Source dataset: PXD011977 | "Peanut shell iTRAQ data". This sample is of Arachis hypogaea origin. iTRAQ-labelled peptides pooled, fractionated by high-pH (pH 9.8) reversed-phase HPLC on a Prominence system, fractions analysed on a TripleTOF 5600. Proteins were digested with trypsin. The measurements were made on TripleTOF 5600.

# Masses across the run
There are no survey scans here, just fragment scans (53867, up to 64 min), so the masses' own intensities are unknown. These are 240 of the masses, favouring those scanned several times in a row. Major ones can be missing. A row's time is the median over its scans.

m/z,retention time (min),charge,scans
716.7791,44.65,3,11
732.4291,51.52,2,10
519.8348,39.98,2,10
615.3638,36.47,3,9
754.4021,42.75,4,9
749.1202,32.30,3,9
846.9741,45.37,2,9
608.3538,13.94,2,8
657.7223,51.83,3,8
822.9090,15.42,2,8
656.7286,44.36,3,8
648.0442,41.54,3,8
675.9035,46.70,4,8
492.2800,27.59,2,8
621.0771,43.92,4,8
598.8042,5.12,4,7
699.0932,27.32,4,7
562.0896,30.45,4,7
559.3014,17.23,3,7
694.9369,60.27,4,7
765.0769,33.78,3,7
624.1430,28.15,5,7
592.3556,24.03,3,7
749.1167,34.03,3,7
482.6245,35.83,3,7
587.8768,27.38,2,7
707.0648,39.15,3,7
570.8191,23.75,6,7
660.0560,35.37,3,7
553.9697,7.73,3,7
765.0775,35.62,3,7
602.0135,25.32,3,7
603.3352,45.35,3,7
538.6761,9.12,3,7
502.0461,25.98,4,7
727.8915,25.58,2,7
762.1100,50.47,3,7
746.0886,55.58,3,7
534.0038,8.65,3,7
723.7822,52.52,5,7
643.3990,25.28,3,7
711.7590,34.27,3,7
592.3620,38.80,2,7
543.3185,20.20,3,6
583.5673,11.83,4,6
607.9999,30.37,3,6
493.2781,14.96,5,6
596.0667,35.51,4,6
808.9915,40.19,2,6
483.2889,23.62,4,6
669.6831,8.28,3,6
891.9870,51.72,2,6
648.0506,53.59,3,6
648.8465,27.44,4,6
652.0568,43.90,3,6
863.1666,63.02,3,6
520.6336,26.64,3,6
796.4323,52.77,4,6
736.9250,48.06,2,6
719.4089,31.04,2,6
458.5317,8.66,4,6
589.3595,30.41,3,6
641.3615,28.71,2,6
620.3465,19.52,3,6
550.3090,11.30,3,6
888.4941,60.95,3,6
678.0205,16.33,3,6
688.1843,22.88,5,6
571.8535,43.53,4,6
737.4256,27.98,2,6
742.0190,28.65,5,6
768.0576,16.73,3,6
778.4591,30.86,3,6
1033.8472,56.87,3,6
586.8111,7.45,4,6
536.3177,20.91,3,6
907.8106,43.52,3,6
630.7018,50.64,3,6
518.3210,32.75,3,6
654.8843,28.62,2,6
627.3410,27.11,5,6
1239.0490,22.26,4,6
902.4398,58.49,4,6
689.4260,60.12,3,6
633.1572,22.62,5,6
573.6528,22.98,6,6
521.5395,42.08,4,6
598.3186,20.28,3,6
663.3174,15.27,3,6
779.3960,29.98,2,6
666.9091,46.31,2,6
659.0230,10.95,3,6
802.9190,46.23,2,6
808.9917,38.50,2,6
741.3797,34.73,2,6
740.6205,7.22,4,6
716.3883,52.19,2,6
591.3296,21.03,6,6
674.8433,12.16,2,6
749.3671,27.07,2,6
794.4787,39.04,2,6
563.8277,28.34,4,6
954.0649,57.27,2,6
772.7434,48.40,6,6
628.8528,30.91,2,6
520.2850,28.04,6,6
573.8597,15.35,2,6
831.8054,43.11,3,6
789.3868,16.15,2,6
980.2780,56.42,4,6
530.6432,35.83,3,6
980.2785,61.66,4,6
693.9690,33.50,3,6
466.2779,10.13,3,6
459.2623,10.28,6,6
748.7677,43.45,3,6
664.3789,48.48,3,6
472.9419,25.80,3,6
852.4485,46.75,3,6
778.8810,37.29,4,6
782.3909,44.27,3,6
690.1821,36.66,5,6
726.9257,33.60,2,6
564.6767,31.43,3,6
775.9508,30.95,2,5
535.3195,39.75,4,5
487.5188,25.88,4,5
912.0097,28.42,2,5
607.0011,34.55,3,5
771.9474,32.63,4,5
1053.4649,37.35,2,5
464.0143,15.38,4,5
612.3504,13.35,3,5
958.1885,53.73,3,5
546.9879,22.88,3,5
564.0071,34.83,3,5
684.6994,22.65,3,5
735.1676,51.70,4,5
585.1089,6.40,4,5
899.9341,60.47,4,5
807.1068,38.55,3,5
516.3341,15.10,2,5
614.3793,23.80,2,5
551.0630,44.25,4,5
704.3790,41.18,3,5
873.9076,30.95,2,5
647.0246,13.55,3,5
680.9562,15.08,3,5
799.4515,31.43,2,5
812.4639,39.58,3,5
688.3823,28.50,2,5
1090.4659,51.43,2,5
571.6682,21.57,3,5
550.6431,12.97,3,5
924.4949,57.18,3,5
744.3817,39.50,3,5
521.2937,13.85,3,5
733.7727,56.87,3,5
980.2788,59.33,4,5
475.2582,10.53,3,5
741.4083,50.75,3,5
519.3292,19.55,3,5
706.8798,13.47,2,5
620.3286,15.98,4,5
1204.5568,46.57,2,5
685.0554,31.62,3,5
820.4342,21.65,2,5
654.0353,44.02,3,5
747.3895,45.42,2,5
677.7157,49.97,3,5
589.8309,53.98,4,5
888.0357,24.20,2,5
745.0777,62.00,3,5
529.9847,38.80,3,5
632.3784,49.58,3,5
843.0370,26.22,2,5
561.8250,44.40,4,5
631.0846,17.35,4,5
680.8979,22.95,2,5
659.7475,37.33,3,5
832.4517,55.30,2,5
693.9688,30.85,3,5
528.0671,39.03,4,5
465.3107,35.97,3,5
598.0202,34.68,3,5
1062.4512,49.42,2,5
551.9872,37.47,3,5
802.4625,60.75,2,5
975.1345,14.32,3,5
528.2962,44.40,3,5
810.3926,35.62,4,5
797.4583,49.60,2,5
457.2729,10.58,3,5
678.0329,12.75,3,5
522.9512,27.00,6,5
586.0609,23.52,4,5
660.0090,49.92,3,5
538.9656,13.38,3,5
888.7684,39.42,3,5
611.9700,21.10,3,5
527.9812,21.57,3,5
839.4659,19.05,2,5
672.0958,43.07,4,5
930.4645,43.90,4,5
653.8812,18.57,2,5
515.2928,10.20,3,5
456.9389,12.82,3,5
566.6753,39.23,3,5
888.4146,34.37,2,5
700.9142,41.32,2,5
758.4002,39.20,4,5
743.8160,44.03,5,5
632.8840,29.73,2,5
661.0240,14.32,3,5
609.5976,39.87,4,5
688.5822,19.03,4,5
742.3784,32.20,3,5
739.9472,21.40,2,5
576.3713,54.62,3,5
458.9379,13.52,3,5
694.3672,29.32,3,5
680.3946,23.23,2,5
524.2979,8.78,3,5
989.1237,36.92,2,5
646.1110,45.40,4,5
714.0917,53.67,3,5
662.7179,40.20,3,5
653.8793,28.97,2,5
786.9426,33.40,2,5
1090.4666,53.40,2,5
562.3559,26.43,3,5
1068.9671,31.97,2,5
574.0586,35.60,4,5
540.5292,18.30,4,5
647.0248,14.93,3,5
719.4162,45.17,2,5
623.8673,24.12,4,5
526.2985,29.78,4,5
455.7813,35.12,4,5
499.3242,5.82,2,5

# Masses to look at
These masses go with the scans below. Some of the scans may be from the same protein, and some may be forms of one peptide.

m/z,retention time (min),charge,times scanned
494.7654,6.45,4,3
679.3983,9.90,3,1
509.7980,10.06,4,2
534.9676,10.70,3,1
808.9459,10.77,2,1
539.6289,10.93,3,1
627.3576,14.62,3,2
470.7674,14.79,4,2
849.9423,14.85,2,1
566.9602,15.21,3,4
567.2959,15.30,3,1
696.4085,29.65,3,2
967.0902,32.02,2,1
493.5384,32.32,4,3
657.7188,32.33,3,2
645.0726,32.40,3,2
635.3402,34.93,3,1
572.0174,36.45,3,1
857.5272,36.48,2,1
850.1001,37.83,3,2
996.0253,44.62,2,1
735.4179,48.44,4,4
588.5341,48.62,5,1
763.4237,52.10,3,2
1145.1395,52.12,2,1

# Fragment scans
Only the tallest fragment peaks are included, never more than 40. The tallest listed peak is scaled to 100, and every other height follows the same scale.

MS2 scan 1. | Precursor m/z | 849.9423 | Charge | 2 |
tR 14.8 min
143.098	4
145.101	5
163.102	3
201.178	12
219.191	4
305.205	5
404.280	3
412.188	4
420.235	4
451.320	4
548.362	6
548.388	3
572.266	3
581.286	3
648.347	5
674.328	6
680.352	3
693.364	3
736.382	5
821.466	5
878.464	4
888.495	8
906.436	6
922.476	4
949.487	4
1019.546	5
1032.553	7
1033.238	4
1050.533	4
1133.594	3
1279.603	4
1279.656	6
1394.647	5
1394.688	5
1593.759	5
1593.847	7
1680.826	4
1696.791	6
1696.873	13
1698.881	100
Putative IDs: {"(itraq8)-QTENEIVQMFR": "65%"}
Fragment matches: y4+ = 581.286, y5+ = 680.352, y7+ = 922.476, b5+ = 906.436, b6+ = 1019.546, parent+ = 1698.881

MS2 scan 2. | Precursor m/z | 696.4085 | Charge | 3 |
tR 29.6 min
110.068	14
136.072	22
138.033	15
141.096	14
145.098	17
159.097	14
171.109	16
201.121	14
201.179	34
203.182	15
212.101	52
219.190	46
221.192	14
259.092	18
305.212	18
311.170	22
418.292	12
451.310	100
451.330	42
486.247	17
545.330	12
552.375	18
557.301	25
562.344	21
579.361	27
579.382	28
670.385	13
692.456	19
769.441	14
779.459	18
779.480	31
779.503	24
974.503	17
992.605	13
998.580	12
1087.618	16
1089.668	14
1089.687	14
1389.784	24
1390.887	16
Putative IDs: {"VALGTDIVSAAPNVSLQK(itraq8)": "99%"}
Fragment matches: y1+ = 451.310, y2+ = 579.382, y3+ = 692.456, y4+ = 779.503, y6+ = 992.605, y7+ = 1089.668, y7++ = 545.330, b6+ = 557.301, b7+ = 670.385, b8+ = 769.441, y2-NH3+ = 562.344, cleaved tag = 305.212

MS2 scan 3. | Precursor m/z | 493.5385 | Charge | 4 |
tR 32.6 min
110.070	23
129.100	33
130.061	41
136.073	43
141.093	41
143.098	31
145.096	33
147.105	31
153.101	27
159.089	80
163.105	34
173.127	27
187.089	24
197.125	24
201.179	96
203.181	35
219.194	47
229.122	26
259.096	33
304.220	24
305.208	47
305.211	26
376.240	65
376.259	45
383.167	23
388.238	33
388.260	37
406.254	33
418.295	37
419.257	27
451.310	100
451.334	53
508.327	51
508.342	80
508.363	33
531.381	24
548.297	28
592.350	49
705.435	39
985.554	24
Putative IDs: {"(itraq8)-TWISSVGVESIGK(itraq8)": "98%"}
Fragment matches: y1+ = 451.310, y2+ = 508.342, y5++ = 419.257, b1+ = 406.254, b2+ = 592.350, b3+ = 705.435, Imm-W = 159.089

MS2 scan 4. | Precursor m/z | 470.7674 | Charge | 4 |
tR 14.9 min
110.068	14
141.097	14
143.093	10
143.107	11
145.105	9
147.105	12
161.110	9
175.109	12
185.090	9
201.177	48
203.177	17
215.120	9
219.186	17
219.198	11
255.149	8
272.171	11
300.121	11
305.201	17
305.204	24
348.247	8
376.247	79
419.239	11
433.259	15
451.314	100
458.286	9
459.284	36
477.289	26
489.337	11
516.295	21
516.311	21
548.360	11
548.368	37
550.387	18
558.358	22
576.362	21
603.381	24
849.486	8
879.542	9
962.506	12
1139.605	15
Putative IDs: {"(itraq8)-ALNVEEAPSDVK(itraq8)": "99%"}
Fragment matches: y1+ = 451.314, y2+ = 550.387, y5+ = 849.486, b1+ = 376.247, b2+ = 489.337, b3+ = 603.381, y7-H2O++ = 516.295

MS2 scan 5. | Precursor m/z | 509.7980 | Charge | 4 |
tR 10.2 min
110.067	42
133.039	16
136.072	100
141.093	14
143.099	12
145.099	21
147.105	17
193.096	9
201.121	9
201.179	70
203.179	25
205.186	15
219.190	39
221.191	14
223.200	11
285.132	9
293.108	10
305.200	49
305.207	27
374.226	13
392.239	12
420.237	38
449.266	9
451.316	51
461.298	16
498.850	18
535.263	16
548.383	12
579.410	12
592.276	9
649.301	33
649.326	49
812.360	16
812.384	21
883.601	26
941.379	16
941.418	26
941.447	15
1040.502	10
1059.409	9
Putative IDs: {"(itraq8)-N(deam)DGGYEVIK(itraq8)K(itraq8)": "99%"}
Fragment matches: y1+ = 451.316, y2+ = 883.601, y3++ = 498.850, y4++ = 548.383, b1+ = 420.237, b2+ = 535.263, b3+ = 592.276, b4+ = 649.301, b5+ = 812.384, b6+ = 941.418, b7+ = 1040.502, a1+ = 392.239

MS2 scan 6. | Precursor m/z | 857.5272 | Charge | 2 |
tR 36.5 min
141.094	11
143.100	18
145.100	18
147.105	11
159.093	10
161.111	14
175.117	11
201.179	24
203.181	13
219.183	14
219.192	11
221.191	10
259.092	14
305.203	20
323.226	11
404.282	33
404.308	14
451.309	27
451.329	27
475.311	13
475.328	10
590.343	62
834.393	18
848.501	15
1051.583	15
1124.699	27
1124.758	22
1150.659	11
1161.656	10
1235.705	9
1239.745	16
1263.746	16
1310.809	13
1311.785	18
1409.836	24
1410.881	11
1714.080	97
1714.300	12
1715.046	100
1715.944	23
Putative IDs: {"(itraq8)-VAN(deam)GFLSGVLK(itraq8)": "99%"}
Fragment matches: y1+ = 451.329, y8+ = 1124.699, y9+ = 1239.745, b1+ = 404.282, b2+ = 475.311, b3+ = 590.343, b8+ = 1051.583, b9+ = 1150.659, b10+ = 1263.746, parent-H2O++ = 848.501

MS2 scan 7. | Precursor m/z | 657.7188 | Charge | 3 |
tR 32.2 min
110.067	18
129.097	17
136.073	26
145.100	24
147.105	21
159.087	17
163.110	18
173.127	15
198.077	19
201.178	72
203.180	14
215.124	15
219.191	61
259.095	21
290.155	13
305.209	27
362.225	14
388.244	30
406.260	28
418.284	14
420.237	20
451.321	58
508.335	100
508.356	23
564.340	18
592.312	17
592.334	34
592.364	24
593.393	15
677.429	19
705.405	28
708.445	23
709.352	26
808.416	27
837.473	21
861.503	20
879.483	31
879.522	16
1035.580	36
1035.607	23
The same neutral mass as scan 3, in a different charge state and at about the same time. Recurring here: scan 3's b1+, y1+ and y2+.
Putative IDs: {"(itraq8)-TWISSVGVESIGK(itraq8)": "99%"}
Fragment matches: y1+ = 451.321, y2+ = 508.335, y4+ = 708.445, b1+ = 406.260, b2+ = 592.334, b5+ = 879.483, b7+ = 1035.580, a2+ = 564.340, a3+ = 677.429, cleaved tag = 305.209

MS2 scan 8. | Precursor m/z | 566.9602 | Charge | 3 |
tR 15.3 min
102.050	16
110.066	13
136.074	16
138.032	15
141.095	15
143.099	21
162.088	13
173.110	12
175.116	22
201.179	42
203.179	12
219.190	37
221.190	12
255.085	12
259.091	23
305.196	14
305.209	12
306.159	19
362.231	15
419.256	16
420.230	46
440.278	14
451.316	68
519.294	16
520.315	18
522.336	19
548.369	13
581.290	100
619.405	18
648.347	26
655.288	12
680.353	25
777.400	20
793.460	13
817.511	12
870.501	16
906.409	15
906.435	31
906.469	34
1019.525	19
Putative IDs: {"(itraq8)-QTENEIVQMFR": "45%"}
Fragment matches: y1+ = 175.116, y4+ = 581.290, y5+ = 680.353, b4+ = 777.400, b5+ = 906.435, b6+ = 1019.525, cleaved tag = 305.209

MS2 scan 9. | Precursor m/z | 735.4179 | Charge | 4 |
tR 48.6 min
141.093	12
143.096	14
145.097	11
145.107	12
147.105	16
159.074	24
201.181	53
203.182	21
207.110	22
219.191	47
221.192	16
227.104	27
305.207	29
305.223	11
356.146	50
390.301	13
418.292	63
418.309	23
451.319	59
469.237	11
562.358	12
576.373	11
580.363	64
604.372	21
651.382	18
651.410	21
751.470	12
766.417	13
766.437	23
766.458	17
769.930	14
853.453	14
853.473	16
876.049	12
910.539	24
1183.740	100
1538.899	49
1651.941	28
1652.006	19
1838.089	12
Putative IDs: {"(itraq8)-LWFK(itraq8)PEELVSFTSN(deam)AEK(itraq8)": "95%"}
Fragment matches: y1+ = 451.319, y2+ = 580.363, y3+ = 651.410, y4+ = 766.417, y5+ = 853.453, b1+ = 418.292, b2+ = 604.372, b4+ = 1183.740, b7+ = 1538.899, b7++ = 769.930, b8+ = 1651.941, b10+ = 1838.089, y2-H2O+ = 562.358, y6-NH3++ = 469.237, b10-H2O++ = 910.539, a1+ = 390.301, a2+ = 576.373, int. PE = 227.104, int. PEE = 356.146

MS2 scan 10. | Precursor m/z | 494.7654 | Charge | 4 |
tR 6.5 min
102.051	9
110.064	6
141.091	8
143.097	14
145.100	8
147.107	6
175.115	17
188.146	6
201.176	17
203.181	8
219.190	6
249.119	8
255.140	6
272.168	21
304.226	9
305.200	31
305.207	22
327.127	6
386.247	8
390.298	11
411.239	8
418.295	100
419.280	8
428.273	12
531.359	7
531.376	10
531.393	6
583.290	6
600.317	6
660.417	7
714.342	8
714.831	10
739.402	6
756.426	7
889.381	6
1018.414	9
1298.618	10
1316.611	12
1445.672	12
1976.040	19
Putative IDs: {"(itraq8)-LIESQETDRGDRPR": "99%"}
Fragment matches: y1+ = 175.115, y2+ = 272.168, y3+ = 428.273, y5+ = 600.317, y6+ = 756.426, y11+ = 1316.611, y12+ = 1445.672, b1+ = 418.295, b2+ = 531.376, b3+ = 660.417, y2-NH3+ = 255.140, y3-NH3+ = 411.239, y5-NH3+ = 583.290, y6-NH3+ = 739.402, y11-H2O+ = 1298.618, y12-H2O++ = 714.342, y12-NH3++ = 714.831, a1+ = 390.298, parent+ = 1976.040, cleaved tag = 305.207

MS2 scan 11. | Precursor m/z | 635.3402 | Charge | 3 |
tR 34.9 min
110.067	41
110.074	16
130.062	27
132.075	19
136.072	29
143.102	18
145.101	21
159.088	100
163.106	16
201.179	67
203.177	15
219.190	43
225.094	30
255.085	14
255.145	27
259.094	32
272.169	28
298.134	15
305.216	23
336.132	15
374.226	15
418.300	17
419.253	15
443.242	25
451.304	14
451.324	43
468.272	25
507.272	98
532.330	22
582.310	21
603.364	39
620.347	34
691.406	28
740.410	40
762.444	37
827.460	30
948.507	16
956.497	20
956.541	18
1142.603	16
Putative IDs: {"(itraq8)-SDLAAWESHAIFPR": "99%"}
Fragment matches: y2+ = 272.169, y4+ = 532.330, y5+ = 603.364, y6+ = 740.410, y7+ = 827.460, y8+ = 956.497, b2+ = 507.272, b3+ = 620.347, b4+ = 691.406, b5+ = 762.444, b6+ = 948.507, y2-NH3+ = 255.145, Imm-H = 110.074

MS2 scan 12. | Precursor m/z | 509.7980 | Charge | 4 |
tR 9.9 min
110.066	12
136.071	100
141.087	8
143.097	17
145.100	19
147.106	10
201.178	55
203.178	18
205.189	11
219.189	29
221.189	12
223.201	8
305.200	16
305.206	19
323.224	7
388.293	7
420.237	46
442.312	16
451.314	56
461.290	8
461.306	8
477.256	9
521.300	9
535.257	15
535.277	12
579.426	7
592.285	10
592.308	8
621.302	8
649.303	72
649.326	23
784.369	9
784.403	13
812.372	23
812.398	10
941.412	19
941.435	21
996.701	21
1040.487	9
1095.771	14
Same precursor as scan 5 and at about the same time. The peaks in common include that scan's b1+, b2+, b3+, b4+, b5+, b6+, b7+ and y1+.
Putative IDs: {"(itraq8)-N(deam)DGGYEVIK(itraq8)K(itraq8)": "99%"}
Fragment matches: y1+ = 451.314, y2++ = 442.312, y3+ = 996.701, y4+ = 1095.771, b1+ = 420.237, b2+ = 535.257, b3+ = 592.285, b4+ = 649.303, b5+ = 812.372, b6+ = 941.412, b7+ = 1040.487, a5+ = 784.369

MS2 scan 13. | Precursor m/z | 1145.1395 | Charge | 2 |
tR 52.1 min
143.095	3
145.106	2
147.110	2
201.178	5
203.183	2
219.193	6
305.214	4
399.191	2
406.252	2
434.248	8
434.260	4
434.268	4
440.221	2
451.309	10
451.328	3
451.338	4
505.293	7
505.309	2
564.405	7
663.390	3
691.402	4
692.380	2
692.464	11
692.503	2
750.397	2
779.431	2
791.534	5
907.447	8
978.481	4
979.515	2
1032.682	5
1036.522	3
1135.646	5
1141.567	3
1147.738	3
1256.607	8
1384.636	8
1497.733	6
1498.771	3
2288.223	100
Putative IDs: {"(itraq8)-EAWSEAYDQLVGAIK(itraq8) at M+1": "99%"}
Fragment matches: y1+ = 451.309, y2+ = 564.405, y4+ = 692.464, y5+ = 791.534, y7+ = 1032.682, y10++ = 691.402, b1+ = 434.260, b2+ = 505.293, b5+ = 907.447, b6+ = 978.481, b7+ = 1141.567, b9+ = 1384.636, b10+ = 1497.733, a3+ = 663.390, parent-H2O++ = 1135.646, cleaved tag = 305.214

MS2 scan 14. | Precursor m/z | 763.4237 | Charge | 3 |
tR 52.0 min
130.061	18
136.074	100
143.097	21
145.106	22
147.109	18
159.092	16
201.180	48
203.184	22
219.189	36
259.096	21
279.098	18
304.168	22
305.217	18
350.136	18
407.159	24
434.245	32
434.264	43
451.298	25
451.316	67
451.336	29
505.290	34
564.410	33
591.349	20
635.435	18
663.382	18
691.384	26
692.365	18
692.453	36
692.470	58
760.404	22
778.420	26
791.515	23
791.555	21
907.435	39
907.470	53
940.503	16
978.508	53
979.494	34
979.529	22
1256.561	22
Putative IDs: {"(itraq8)-EAWSEAYDQLVGAIK(itraq8)": "99%"}
Fragment matches: y1+ = 451.316, y2+ = 564.410, y3+ = 635.435, y4+ = 692.453, y5+ = 791.515, b1+ = 434.264, b2+ = 505.290, b3+ = 691.384, b5+ = 907.435, b8+ = 1256.561, b4-H2O+ = 760.404, a3+ = 663.382, int. YD = 279.098, Imm-Y = 136.074, Imm-W = 159.092

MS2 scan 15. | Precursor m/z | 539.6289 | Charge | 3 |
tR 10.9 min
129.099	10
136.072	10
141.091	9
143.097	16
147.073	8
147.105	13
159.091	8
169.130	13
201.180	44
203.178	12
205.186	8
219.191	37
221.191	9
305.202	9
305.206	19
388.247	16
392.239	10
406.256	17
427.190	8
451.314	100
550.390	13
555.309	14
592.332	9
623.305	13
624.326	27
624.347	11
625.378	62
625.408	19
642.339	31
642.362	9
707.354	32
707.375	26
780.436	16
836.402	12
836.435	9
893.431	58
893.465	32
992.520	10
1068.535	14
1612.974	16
Putative IDs: {"(itraq8)-TWDEGVSSK(itraq8)": "99%"}
Fragment matches: y1+ = 451.314, y3+ = 625.378, b1+ = 406.256, b2+ = 592.332, b3+ = 707.354, b4+ = 836.402, b5+ = 893.431, Imm-W = 159.091

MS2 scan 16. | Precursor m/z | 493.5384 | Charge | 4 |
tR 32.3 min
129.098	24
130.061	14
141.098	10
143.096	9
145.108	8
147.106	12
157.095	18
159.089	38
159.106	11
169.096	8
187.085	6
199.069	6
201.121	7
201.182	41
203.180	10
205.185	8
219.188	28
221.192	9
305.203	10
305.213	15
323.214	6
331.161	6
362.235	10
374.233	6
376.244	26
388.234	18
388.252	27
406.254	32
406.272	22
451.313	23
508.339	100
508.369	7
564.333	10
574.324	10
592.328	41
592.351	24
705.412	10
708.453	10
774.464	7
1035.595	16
Same precursor as scan 3 and at about the same time. Shared peaks include scan 3's b1+, y1+ and y2+.
Putative IDs: {"(itraq8)-TWISSVGVESIGK(itraq8)": "99%"}
Fragment matches: y1+ = 451.313, y2+ = 508.339, y4+ = 708.453, b1+ = 406.254, b2+ = 592.328, b3+ = 705.412, b7+ = 1035.595, b2-H2O+ = 574.324, a2+ = 564.333, Imm-W = 159.089

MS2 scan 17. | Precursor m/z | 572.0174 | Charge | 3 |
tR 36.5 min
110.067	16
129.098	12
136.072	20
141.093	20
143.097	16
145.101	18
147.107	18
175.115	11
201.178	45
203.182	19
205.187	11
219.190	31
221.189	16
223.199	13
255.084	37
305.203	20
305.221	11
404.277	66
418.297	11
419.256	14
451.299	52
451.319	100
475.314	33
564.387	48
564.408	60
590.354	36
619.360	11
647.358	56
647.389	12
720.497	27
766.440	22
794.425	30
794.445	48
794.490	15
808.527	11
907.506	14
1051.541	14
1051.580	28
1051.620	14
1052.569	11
The same neutral mass as scan 6, at another charge and at about the same time. The peaks in common include scan 6's b1+, b2+, b3+, b8+ and y1+.
Putative IDs: {"(itraq8)-VAN(deam)GFLSGVLK(itraq8)": "99%"}
Fragment matches: y1+ = 451.319, y2+ = 564.408, y4+ = 720.497, b1+ = 404.277, b2+ = 475.314, b3+ = 590.354, b4+ = 647.358, b5+ = 794.425, b6+ = 907.506, b8+ = 1051.580, a5+ = 766.440

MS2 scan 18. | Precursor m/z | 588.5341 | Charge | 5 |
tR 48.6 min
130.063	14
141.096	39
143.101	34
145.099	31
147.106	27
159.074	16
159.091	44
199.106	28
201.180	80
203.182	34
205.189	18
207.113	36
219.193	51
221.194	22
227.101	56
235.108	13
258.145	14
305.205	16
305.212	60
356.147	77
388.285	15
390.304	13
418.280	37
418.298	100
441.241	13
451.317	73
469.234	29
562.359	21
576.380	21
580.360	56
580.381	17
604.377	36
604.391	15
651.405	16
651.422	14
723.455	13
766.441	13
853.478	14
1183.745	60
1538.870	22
Putative IDs: {"(itraq8)-LWFK(itraq8)PEELVSFTSNAEK(itraq8) at M+1": "50%", "(itraq8)-LWFK(itraq8)PEELVSFTSN(deam)AEK(itraq8)": "35%"}
The extra dalton could be deamidation or an isotope peak.
Fragment matches (first sequence): y1+ = 451.317, y2+ = 580.360, y3+ = 651.405, b1+ = 418.298, b2+ = 604.377, b4+ = 1183.745, b7+ = 1538.870, y2-H2O+ = 562.359, a1+ = 390.304, a2+ = 576.380, a3+ = 723.455, int. PEE = 356.147, Imm-W = 159.091, cleaved tag = 305.212

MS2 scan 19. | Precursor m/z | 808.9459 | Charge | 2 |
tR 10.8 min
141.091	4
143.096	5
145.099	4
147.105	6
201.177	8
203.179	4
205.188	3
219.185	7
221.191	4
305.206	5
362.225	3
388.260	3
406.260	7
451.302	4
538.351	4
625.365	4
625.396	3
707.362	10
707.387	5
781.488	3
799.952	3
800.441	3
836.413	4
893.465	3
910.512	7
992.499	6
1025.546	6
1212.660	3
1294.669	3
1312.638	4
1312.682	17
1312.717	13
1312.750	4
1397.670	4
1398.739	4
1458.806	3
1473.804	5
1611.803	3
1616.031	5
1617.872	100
The same neutral mass as scan 15, at another charge and at about the same time. Shared peaks include that scan's b1+, b3+ and b4+.
Putative IDs: {"(itraq8)-TWDEGVSSK(itraq8)": "99%"}
Fragment matches: y2+ = 538.351, y6+ = 910.512, y7+ = 1025.546, b1+ = 406.260, b3+ = 707.362, b4+ = 836.413, b6+ = 992.499, parent-NH3++ = 800.441

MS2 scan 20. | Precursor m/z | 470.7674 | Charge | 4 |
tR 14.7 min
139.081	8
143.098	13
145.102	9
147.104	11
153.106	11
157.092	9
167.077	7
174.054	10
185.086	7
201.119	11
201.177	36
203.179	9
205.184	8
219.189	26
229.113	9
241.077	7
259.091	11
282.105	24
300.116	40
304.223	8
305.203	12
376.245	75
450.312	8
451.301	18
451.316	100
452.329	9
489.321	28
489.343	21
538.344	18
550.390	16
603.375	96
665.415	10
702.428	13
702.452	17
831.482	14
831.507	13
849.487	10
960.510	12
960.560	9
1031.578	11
Same precursor as scan 4 and at about the same time. The peaks in common include scan 4's b1+, b2+, b3+, y1+, y2+ and y5+.
Putative IDs: {"(itraq8)-ALNVEEAPSDVK(itraq8)": "99%"}
Fragment matches: y1+ = 451.316, y2+ = 550.390, y3+ = 665.415, y5+ = 849.487, b1+ = 376.245, b2+ = 489.343, b3+ = 603.375, b4+ = 702.452, b5+ = 831.482, b7+ = 1031.578, int. EE = 259.091, int. PSD = 300.116

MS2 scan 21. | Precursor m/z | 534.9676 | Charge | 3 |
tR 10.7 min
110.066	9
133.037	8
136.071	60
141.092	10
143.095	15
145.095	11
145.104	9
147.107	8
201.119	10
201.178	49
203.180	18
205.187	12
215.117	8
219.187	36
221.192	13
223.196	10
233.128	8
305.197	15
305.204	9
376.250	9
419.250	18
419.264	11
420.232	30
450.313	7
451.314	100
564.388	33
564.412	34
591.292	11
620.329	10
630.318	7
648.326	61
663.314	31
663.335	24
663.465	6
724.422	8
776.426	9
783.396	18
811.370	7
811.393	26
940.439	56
Putative IDs: {"(itraq8)-NDGGYEVIK(itraq8)": "98%"}
Fragment matches: y1+ = 451.314, y2+ = 564.412, y3+ = 663.465, b1+ = 419.250, b4+ = 648.326, b5+ = 811.393, b6+ = 940.439, b4-H2O+ = 630.318, a4+ = 620.329, a5+ = 783.396

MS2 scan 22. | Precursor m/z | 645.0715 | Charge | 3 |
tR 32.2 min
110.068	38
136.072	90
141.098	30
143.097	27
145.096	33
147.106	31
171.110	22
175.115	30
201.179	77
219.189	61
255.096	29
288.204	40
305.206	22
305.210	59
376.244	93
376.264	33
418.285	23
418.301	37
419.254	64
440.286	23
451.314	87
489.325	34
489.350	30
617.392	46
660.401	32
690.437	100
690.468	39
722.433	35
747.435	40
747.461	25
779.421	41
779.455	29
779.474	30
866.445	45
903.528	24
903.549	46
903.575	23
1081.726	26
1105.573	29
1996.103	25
Putative IDs: {"(itraq8)-ISIEVGIQVPAAK(itraq8)": "90%"}
Fragment matches: y1+ = 451.314, y4+ = 690.437, b1+ = 418.301, b4+ = 747.461, b6+ = 903.549

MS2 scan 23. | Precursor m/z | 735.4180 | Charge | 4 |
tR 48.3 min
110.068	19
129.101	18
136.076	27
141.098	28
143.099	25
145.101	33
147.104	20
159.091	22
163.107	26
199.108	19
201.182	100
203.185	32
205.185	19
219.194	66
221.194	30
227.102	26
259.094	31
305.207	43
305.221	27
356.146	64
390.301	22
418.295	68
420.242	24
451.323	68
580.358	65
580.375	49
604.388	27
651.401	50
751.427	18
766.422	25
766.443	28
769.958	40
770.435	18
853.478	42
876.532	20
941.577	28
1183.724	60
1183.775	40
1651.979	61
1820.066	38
Same precursor as scan 9 and at about the same time. Shared peaks include scan 9's b1+, b4+, y1+, y2+, y3+ and y4+.
Putative IDs: {"(itraq8)-LWFK(itraq8)PEELVSFTSN(deam)AEK(itraq8)": "90%", "(itraq8)-LWFK(itraq8)PEELVSFTSNAEK(itraq8) at M+1": "10%"}
The extra dalton could be deamidation or an isotope peak.
Fragment matches (first sequence): y1+ = 451.323, y2+ = 580.358, y3+ = 651.401, y4+ = 766.422, b1+ = 418.295, b4+ = 1183.724, b7++ = 769.958, b8+ = 1651.979, b10-H2O+ = 1820.066, a1+ = 390.301, int. PEE = 356.146, Imm-W = 159.091

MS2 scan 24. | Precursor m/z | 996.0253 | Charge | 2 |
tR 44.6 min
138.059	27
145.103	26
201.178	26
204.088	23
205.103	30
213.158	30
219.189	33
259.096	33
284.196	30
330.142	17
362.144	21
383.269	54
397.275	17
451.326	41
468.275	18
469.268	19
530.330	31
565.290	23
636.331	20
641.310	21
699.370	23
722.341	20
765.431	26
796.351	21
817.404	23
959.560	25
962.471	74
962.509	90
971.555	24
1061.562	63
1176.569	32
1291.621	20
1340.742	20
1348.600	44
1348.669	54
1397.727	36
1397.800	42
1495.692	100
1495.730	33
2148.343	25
Putative IDs: {"IVIGLFGDDVPQTAENFR": "90%"}
Fragment matches: y8+ = 962.471, y10+ = 1176.569, y12+ = 1348.600, y13+ = 1495.692, b2+ = 213.158, b4+ = 383.269, int. IGL = 284.196

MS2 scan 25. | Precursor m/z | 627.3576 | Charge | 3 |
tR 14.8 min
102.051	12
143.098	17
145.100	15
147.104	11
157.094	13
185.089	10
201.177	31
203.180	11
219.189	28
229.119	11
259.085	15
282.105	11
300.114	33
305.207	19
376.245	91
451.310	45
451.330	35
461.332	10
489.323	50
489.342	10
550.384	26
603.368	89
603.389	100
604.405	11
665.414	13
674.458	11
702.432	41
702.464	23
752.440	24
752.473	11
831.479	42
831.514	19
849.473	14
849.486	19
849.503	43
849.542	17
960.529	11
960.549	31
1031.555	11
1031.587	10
Same neutral mass as scan 4, at another charge and at about the same time. Shared peaks include that scan's b1+, b2+, b3+, y1+, y2+ and y5+.
Putative IDs: {"(itraq8)-ALNVEEAPSDVK(itraq8)": "99%"}
Fragment matches: y1+ = 451.310, y2+ = 550.384, y3+ = 665.414, y4+ = 752.440, y5+ = 849.503, b1+ = 376.245, b2+ = 489.342, b3+ = 603.368, b4+ = 702.432, b5+ = 831.479, b6+ = 960.529, b7+ = 1031.555, a2+ = 461.332, int. PS-CO = 157.094, int. PS = 185.089, int. PSD-H2O = 282.105, int. PSD = 300.114, cleaved tag = 305.207

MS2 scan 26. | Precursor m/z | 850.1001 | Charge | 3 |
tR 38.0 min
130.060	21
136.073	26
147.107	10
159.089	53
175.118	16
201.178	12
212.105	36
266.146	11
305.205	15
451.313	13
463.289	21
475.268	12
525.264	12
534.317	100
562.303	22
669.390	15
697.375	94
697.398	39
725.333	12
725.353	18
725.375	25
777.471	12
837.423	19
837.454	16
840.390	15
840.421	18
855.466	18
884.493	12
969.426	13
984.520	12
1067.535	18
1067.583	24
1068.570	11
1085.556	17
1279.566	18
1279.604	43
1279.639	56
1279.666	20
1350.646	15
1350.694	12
Putative IDs: {"(itraq8)-SAAYWTTLAPNVEDYSGTAAR": "99%"}
Fragment matches: y1+ = 175.118, y5+ = 475.268, y6+ = 562.303, y7+ = 725.353, y8+ = 840.390, y9+ = 969.426, y12+ = 1279.604, y13+ = 1350.646, b2+ = 463.289, b3+ = 534.317, b4+ = 697.375, b6+ = 984.520, b7+ = 1085.556, b7-H2O+ = 1067.535, a4+ = 669.390, int. PN = 212.105, Imm-Y = 136.073

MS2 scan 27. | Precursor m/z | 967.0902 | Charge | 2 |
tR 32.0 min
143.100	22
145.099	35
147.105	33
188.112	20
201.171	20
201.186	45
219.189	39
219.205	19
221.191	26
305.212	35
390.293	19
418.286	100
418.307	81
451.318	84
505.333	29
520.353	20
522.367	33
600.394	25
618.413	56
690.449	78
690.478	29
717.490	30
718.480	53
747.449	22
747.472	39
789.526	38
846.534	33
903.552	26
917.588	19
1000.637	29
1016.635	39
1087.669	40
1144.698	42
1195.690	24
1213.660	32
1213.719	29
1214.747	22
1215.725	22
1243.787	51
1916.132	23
The same neutral mass as scan 22, at another charge and at about the same time. Shared peaks include scan 22's b1+, b4+, b6+, y1+ and y4+.
Putative IDs: {"(itraq8)-ISIEVGIQVPAAK(itraq8)": "99%"}
Fragment matches: y1+ = 451.318, y2+ = 522.367, y4+ = 690.449, y5+ = 789.526, y6+ = 917.588, y8+ = 1087.669, b1+ = 418.307, b2+ = 505.333, b3+ = 618.413, b4+ = 747.449, b5+ = 846.534, b6+ = 903.552, b7+ = 1016.635, b8+ = 1144.698, b9+ = 1243.787, b3-H2O+ = 600.394, cleaved tag = 305.212

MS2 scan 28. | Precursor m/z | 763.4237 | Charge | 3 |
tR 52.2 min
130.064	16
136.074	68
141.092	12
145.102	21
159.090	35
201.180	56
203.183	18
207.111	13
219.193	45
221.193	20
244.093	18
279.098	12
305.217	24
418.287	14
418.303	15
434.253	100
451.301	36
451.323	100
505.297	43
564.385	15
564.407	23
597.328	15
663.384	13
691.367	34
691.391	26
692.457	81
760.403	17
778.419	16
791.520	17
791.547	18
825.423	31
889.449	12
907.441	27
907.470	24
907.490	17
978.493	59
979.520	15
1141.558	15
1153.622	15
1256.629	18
The same precursor as scan 14 and at about the same time. Shared peaks include scan 14's b1+, b2+, b5+, y1+, y2+, y4+ and y5+.
Putative IDs: {"(itraq8)-EAWSEAYDQLVGAIK(itraq8)": "99%"}
Fragment matches: y1+ = 451.323, y2+ = 564.407, y4+ = 692.457, y5+ = 791.520, y10++ = 691.391, b1+ = 434.253, b2+ = 505.297, b3+ = 691.367, b5+ = 907.441, b6+ = 978.493, b7+ = 1141.558, b4-H2O+ = 760.403, b5-H2O+ = 889.449, a3+ = 663.384, int. DQ = 244.093, int. YD = 279.098, Imm-Y = 136.074, Imm-W = 159.090

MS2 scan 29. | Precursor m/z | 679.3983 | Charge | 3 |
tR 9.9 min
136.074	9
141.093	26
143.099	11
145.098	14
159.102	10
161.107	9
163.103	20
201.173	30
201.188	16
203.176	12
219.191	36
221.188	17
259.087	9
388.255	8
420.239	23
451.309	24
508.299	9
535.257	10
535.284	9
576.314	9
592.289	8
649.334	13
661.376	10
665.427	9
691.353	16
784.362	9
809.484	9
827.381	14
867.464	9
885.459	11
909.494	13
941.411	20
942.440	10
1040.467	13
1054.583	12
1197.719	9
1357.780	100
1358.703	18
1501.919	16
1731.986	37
Same neutral mass as scan 5, at another charge and at about the same time. Recurring here: that scan's b1+, b2+, b3+ and b6+.
Putative IDs: {"(itraq8)-N(deam)DGGYEVIK(itraq8)K(itraq8)": "65%"}
Fragment matches: y8+ = 1501.919, b1+ = 420.239, b2+ = 535.257, b3+ = 592.289, b6+ = 941.411, b7+ = 1040.467, Imm-Y = 136.074

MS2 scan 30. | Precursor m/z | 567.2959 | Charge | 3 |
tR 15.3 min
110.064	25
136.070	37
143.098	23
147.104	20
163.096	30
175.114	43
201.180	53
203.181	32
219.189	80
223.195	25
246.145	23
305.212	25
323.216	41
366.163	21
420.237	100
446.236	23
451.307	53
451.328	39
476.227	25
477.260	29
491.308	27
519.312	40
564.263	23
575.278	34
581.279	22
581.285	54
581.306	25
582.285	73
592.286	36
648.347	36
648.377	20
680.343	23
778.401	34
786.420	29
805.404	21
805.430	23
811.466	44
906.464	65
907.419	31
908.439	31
Putative IDs: {"(itraq8)-QTEN(deam)EIVQMFR": "60%"}
Fragment matches: y4+ = 581.285, y5+ = 680.343, b4+ = 778.401, b5+ = 907.419, y4-NH3+ = 564.263, cleaved tag = 305.212

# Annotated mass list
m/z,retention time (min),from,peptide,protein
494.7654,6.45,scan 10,(itraq8)-LIESQETDRGDRPR,peptidylprolyl isomerase (A0A445BDL3)
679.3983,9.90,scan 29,(itraq8)-N(deam)DGGYEVIK(itraq8)K(itraq8) (uncertain),"Glutamine synthetase (A0A445D1F4), if the peptide is right"
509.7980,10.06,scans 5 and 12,(itraq8)-N(deam)DGGYEVIK(itraq8)K(itraq8),Glutamine synthetase (A0A445D1F4)
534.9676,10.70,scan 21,(itraq8)-NDGGYEVIK(itraq8),Glutamine synthetase (A0A445D1F4)
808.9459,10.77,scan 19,(itraq8)-TWDEGVSSK(itraq8),Glutaredoxin-dependent peroxiredoxin (A0A444ZCL3)
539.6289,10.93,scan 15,(itraq8)-TWDEGVSSK(itraq8),Glutaredoxin-dependent peroxiredoxin (A0A444ZCL3)
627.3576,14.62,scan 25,(itraq8)-ALNVEEAPSDVK(itraq8),Glutaredoxin-dependent peroxiredoxin (A0A444ZCL3)
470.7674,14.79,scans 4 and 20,(itraq8)-ALNVEEAPSDVK(itraq8),Glutaredoxin-dependent peroxiredoxin (A0A444ZCL3)
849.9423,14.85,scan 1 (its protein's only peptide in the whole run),(itraq8)-QTENEIVQMFR (uncertain),"Pentatricopeptide repeat-containing protein (A0A445CIJ5), if the peptide is right (rests on one peptide)"
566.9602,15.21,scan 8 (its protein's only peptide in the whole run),(itraq8)-QTENEIVQMFR (only a guess),"Pentatricopeptide repeat-containing protein (A0A445CIJ5), if the peptide is right (rests on one peptide)"
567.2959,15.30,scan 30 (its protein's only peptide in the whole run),(itraq8)-QTEN(deam)EIVQMFR (uncertain),"Pentatricopeptide repeat-containing protein (A0A445CIJ5), if the peptide is right (rests on one peptide)"
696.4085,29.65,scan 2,VALGTDIVSAAPNVSLQK(itraq8),Glutaredoxin-dependent peroxiredoxin (A0A444ZCL3)
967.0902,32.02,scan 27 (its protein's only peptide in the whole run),(itraq8)-ISIEVGIQVPAAK(itraq8),Bet v I/Major latex protein domain-containing protein (A0A445C4Y7) (rests on one peptide)
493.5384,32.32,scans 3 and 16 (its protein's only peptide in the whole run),(itraq8)-TWISSVGVESIGK(itraq8),"Ribulose bisphosphate carboxylase/oxygenase activase, chloroplastic (A0A445EBQ2) (rests on one peptide)"
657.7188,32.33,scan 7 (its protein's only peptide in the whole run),(itraq8)-TWISSVGVESIGK(itraq8),"Ribulose bisphosphate carboxylase/oxygenase activase, chloroplastic (A0A445EBQ2) (rests on one peptide)"
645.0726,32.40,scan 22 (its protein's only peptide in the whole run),(itraq8)-ISIEVGIQVPAAK(itraq8),Bet v I/Major latex protein domain-containing protein (A0A445C4Y7) (rests on one peptide)
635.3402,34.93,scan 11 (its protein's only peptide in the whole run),(itraq8)-SDLAAWESHAIFPR,alcohol dehydrogenase (A0A445D485) (rests on one peptide)
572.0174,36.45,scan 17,(itraq8)-VAN(deam)GFLSGVLK(itraq8),Senescence domain-containing protein (A0A444WUM3)
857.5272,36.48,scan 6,(itraq8)-VAN(deam)GFLSGVLK(itraq8),Senescence domain-containing protein (A0A444WUM3)
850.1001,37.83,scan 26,(itraq8)-SAAYWTTLAPNVEDYSGTAAR,Senescence domain-containing protein (A0A444WUM3)
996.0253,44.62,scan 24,IVIGLFGDDVPQTAENFR,peptidylprolyl isomerase (A0A445BDL3)
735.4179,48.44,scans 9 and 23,(itraq8)-LWFK(itraq8)PEELVSFTSN(deam)AEK(itraq8),Nucleoside diphosphate kinase (A0A444ZZK7)
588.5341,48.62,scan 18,(itraq8)-LWFK(itraq8)PEELVSFTSNAEK(itraq8) at M+1 (only a guess),"Nucleoside diphosphate kinase (A0A444ZZK7), if the peptide is right"
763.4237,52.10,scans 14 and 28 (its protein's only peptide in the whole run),(itraq8)-EAWSEAYDQLVGAIK(itraq8),GLB1 (rests on one peptide)
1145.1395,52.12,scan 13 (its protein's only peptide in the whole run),(itraq8)-EAWSEAYDQLVGAIK(itraq8) at M+1,GLB1 (rests on one peptide)

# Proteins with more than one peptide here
- Scans 2, 4, 15, 19, 20 and 25: 3 peptides of Glutaredoxin-dependent peroxiredoxin (Ahy_B04g069410, A0A444ZCL3). These scans cover residues 35-52, 55-63 and 209-220 of its 231 residues.
- Scans 5, 12 and 21: 2 peptides of Glutamine synthetase (Ahy_A05g022752, A0A445D1F4). These scans cover residues 260-269 of its 357 residues. Scan 29 may belong here too.
- Scans 6, 17 and 26: 2 peptides of Senescence domain-containing protein (Ahy_Scaffold1g107119, A0A444WUM3). These scans cover residues 251-271 and 335-345 of its 470 residues.
- Scans 10 and 24: 2 peptides of peptidylprolyl isomerase (Ahy_A09g041695, A0A445BDL3). These scans cover residues 576-593 and 697-710 of its 967 residues.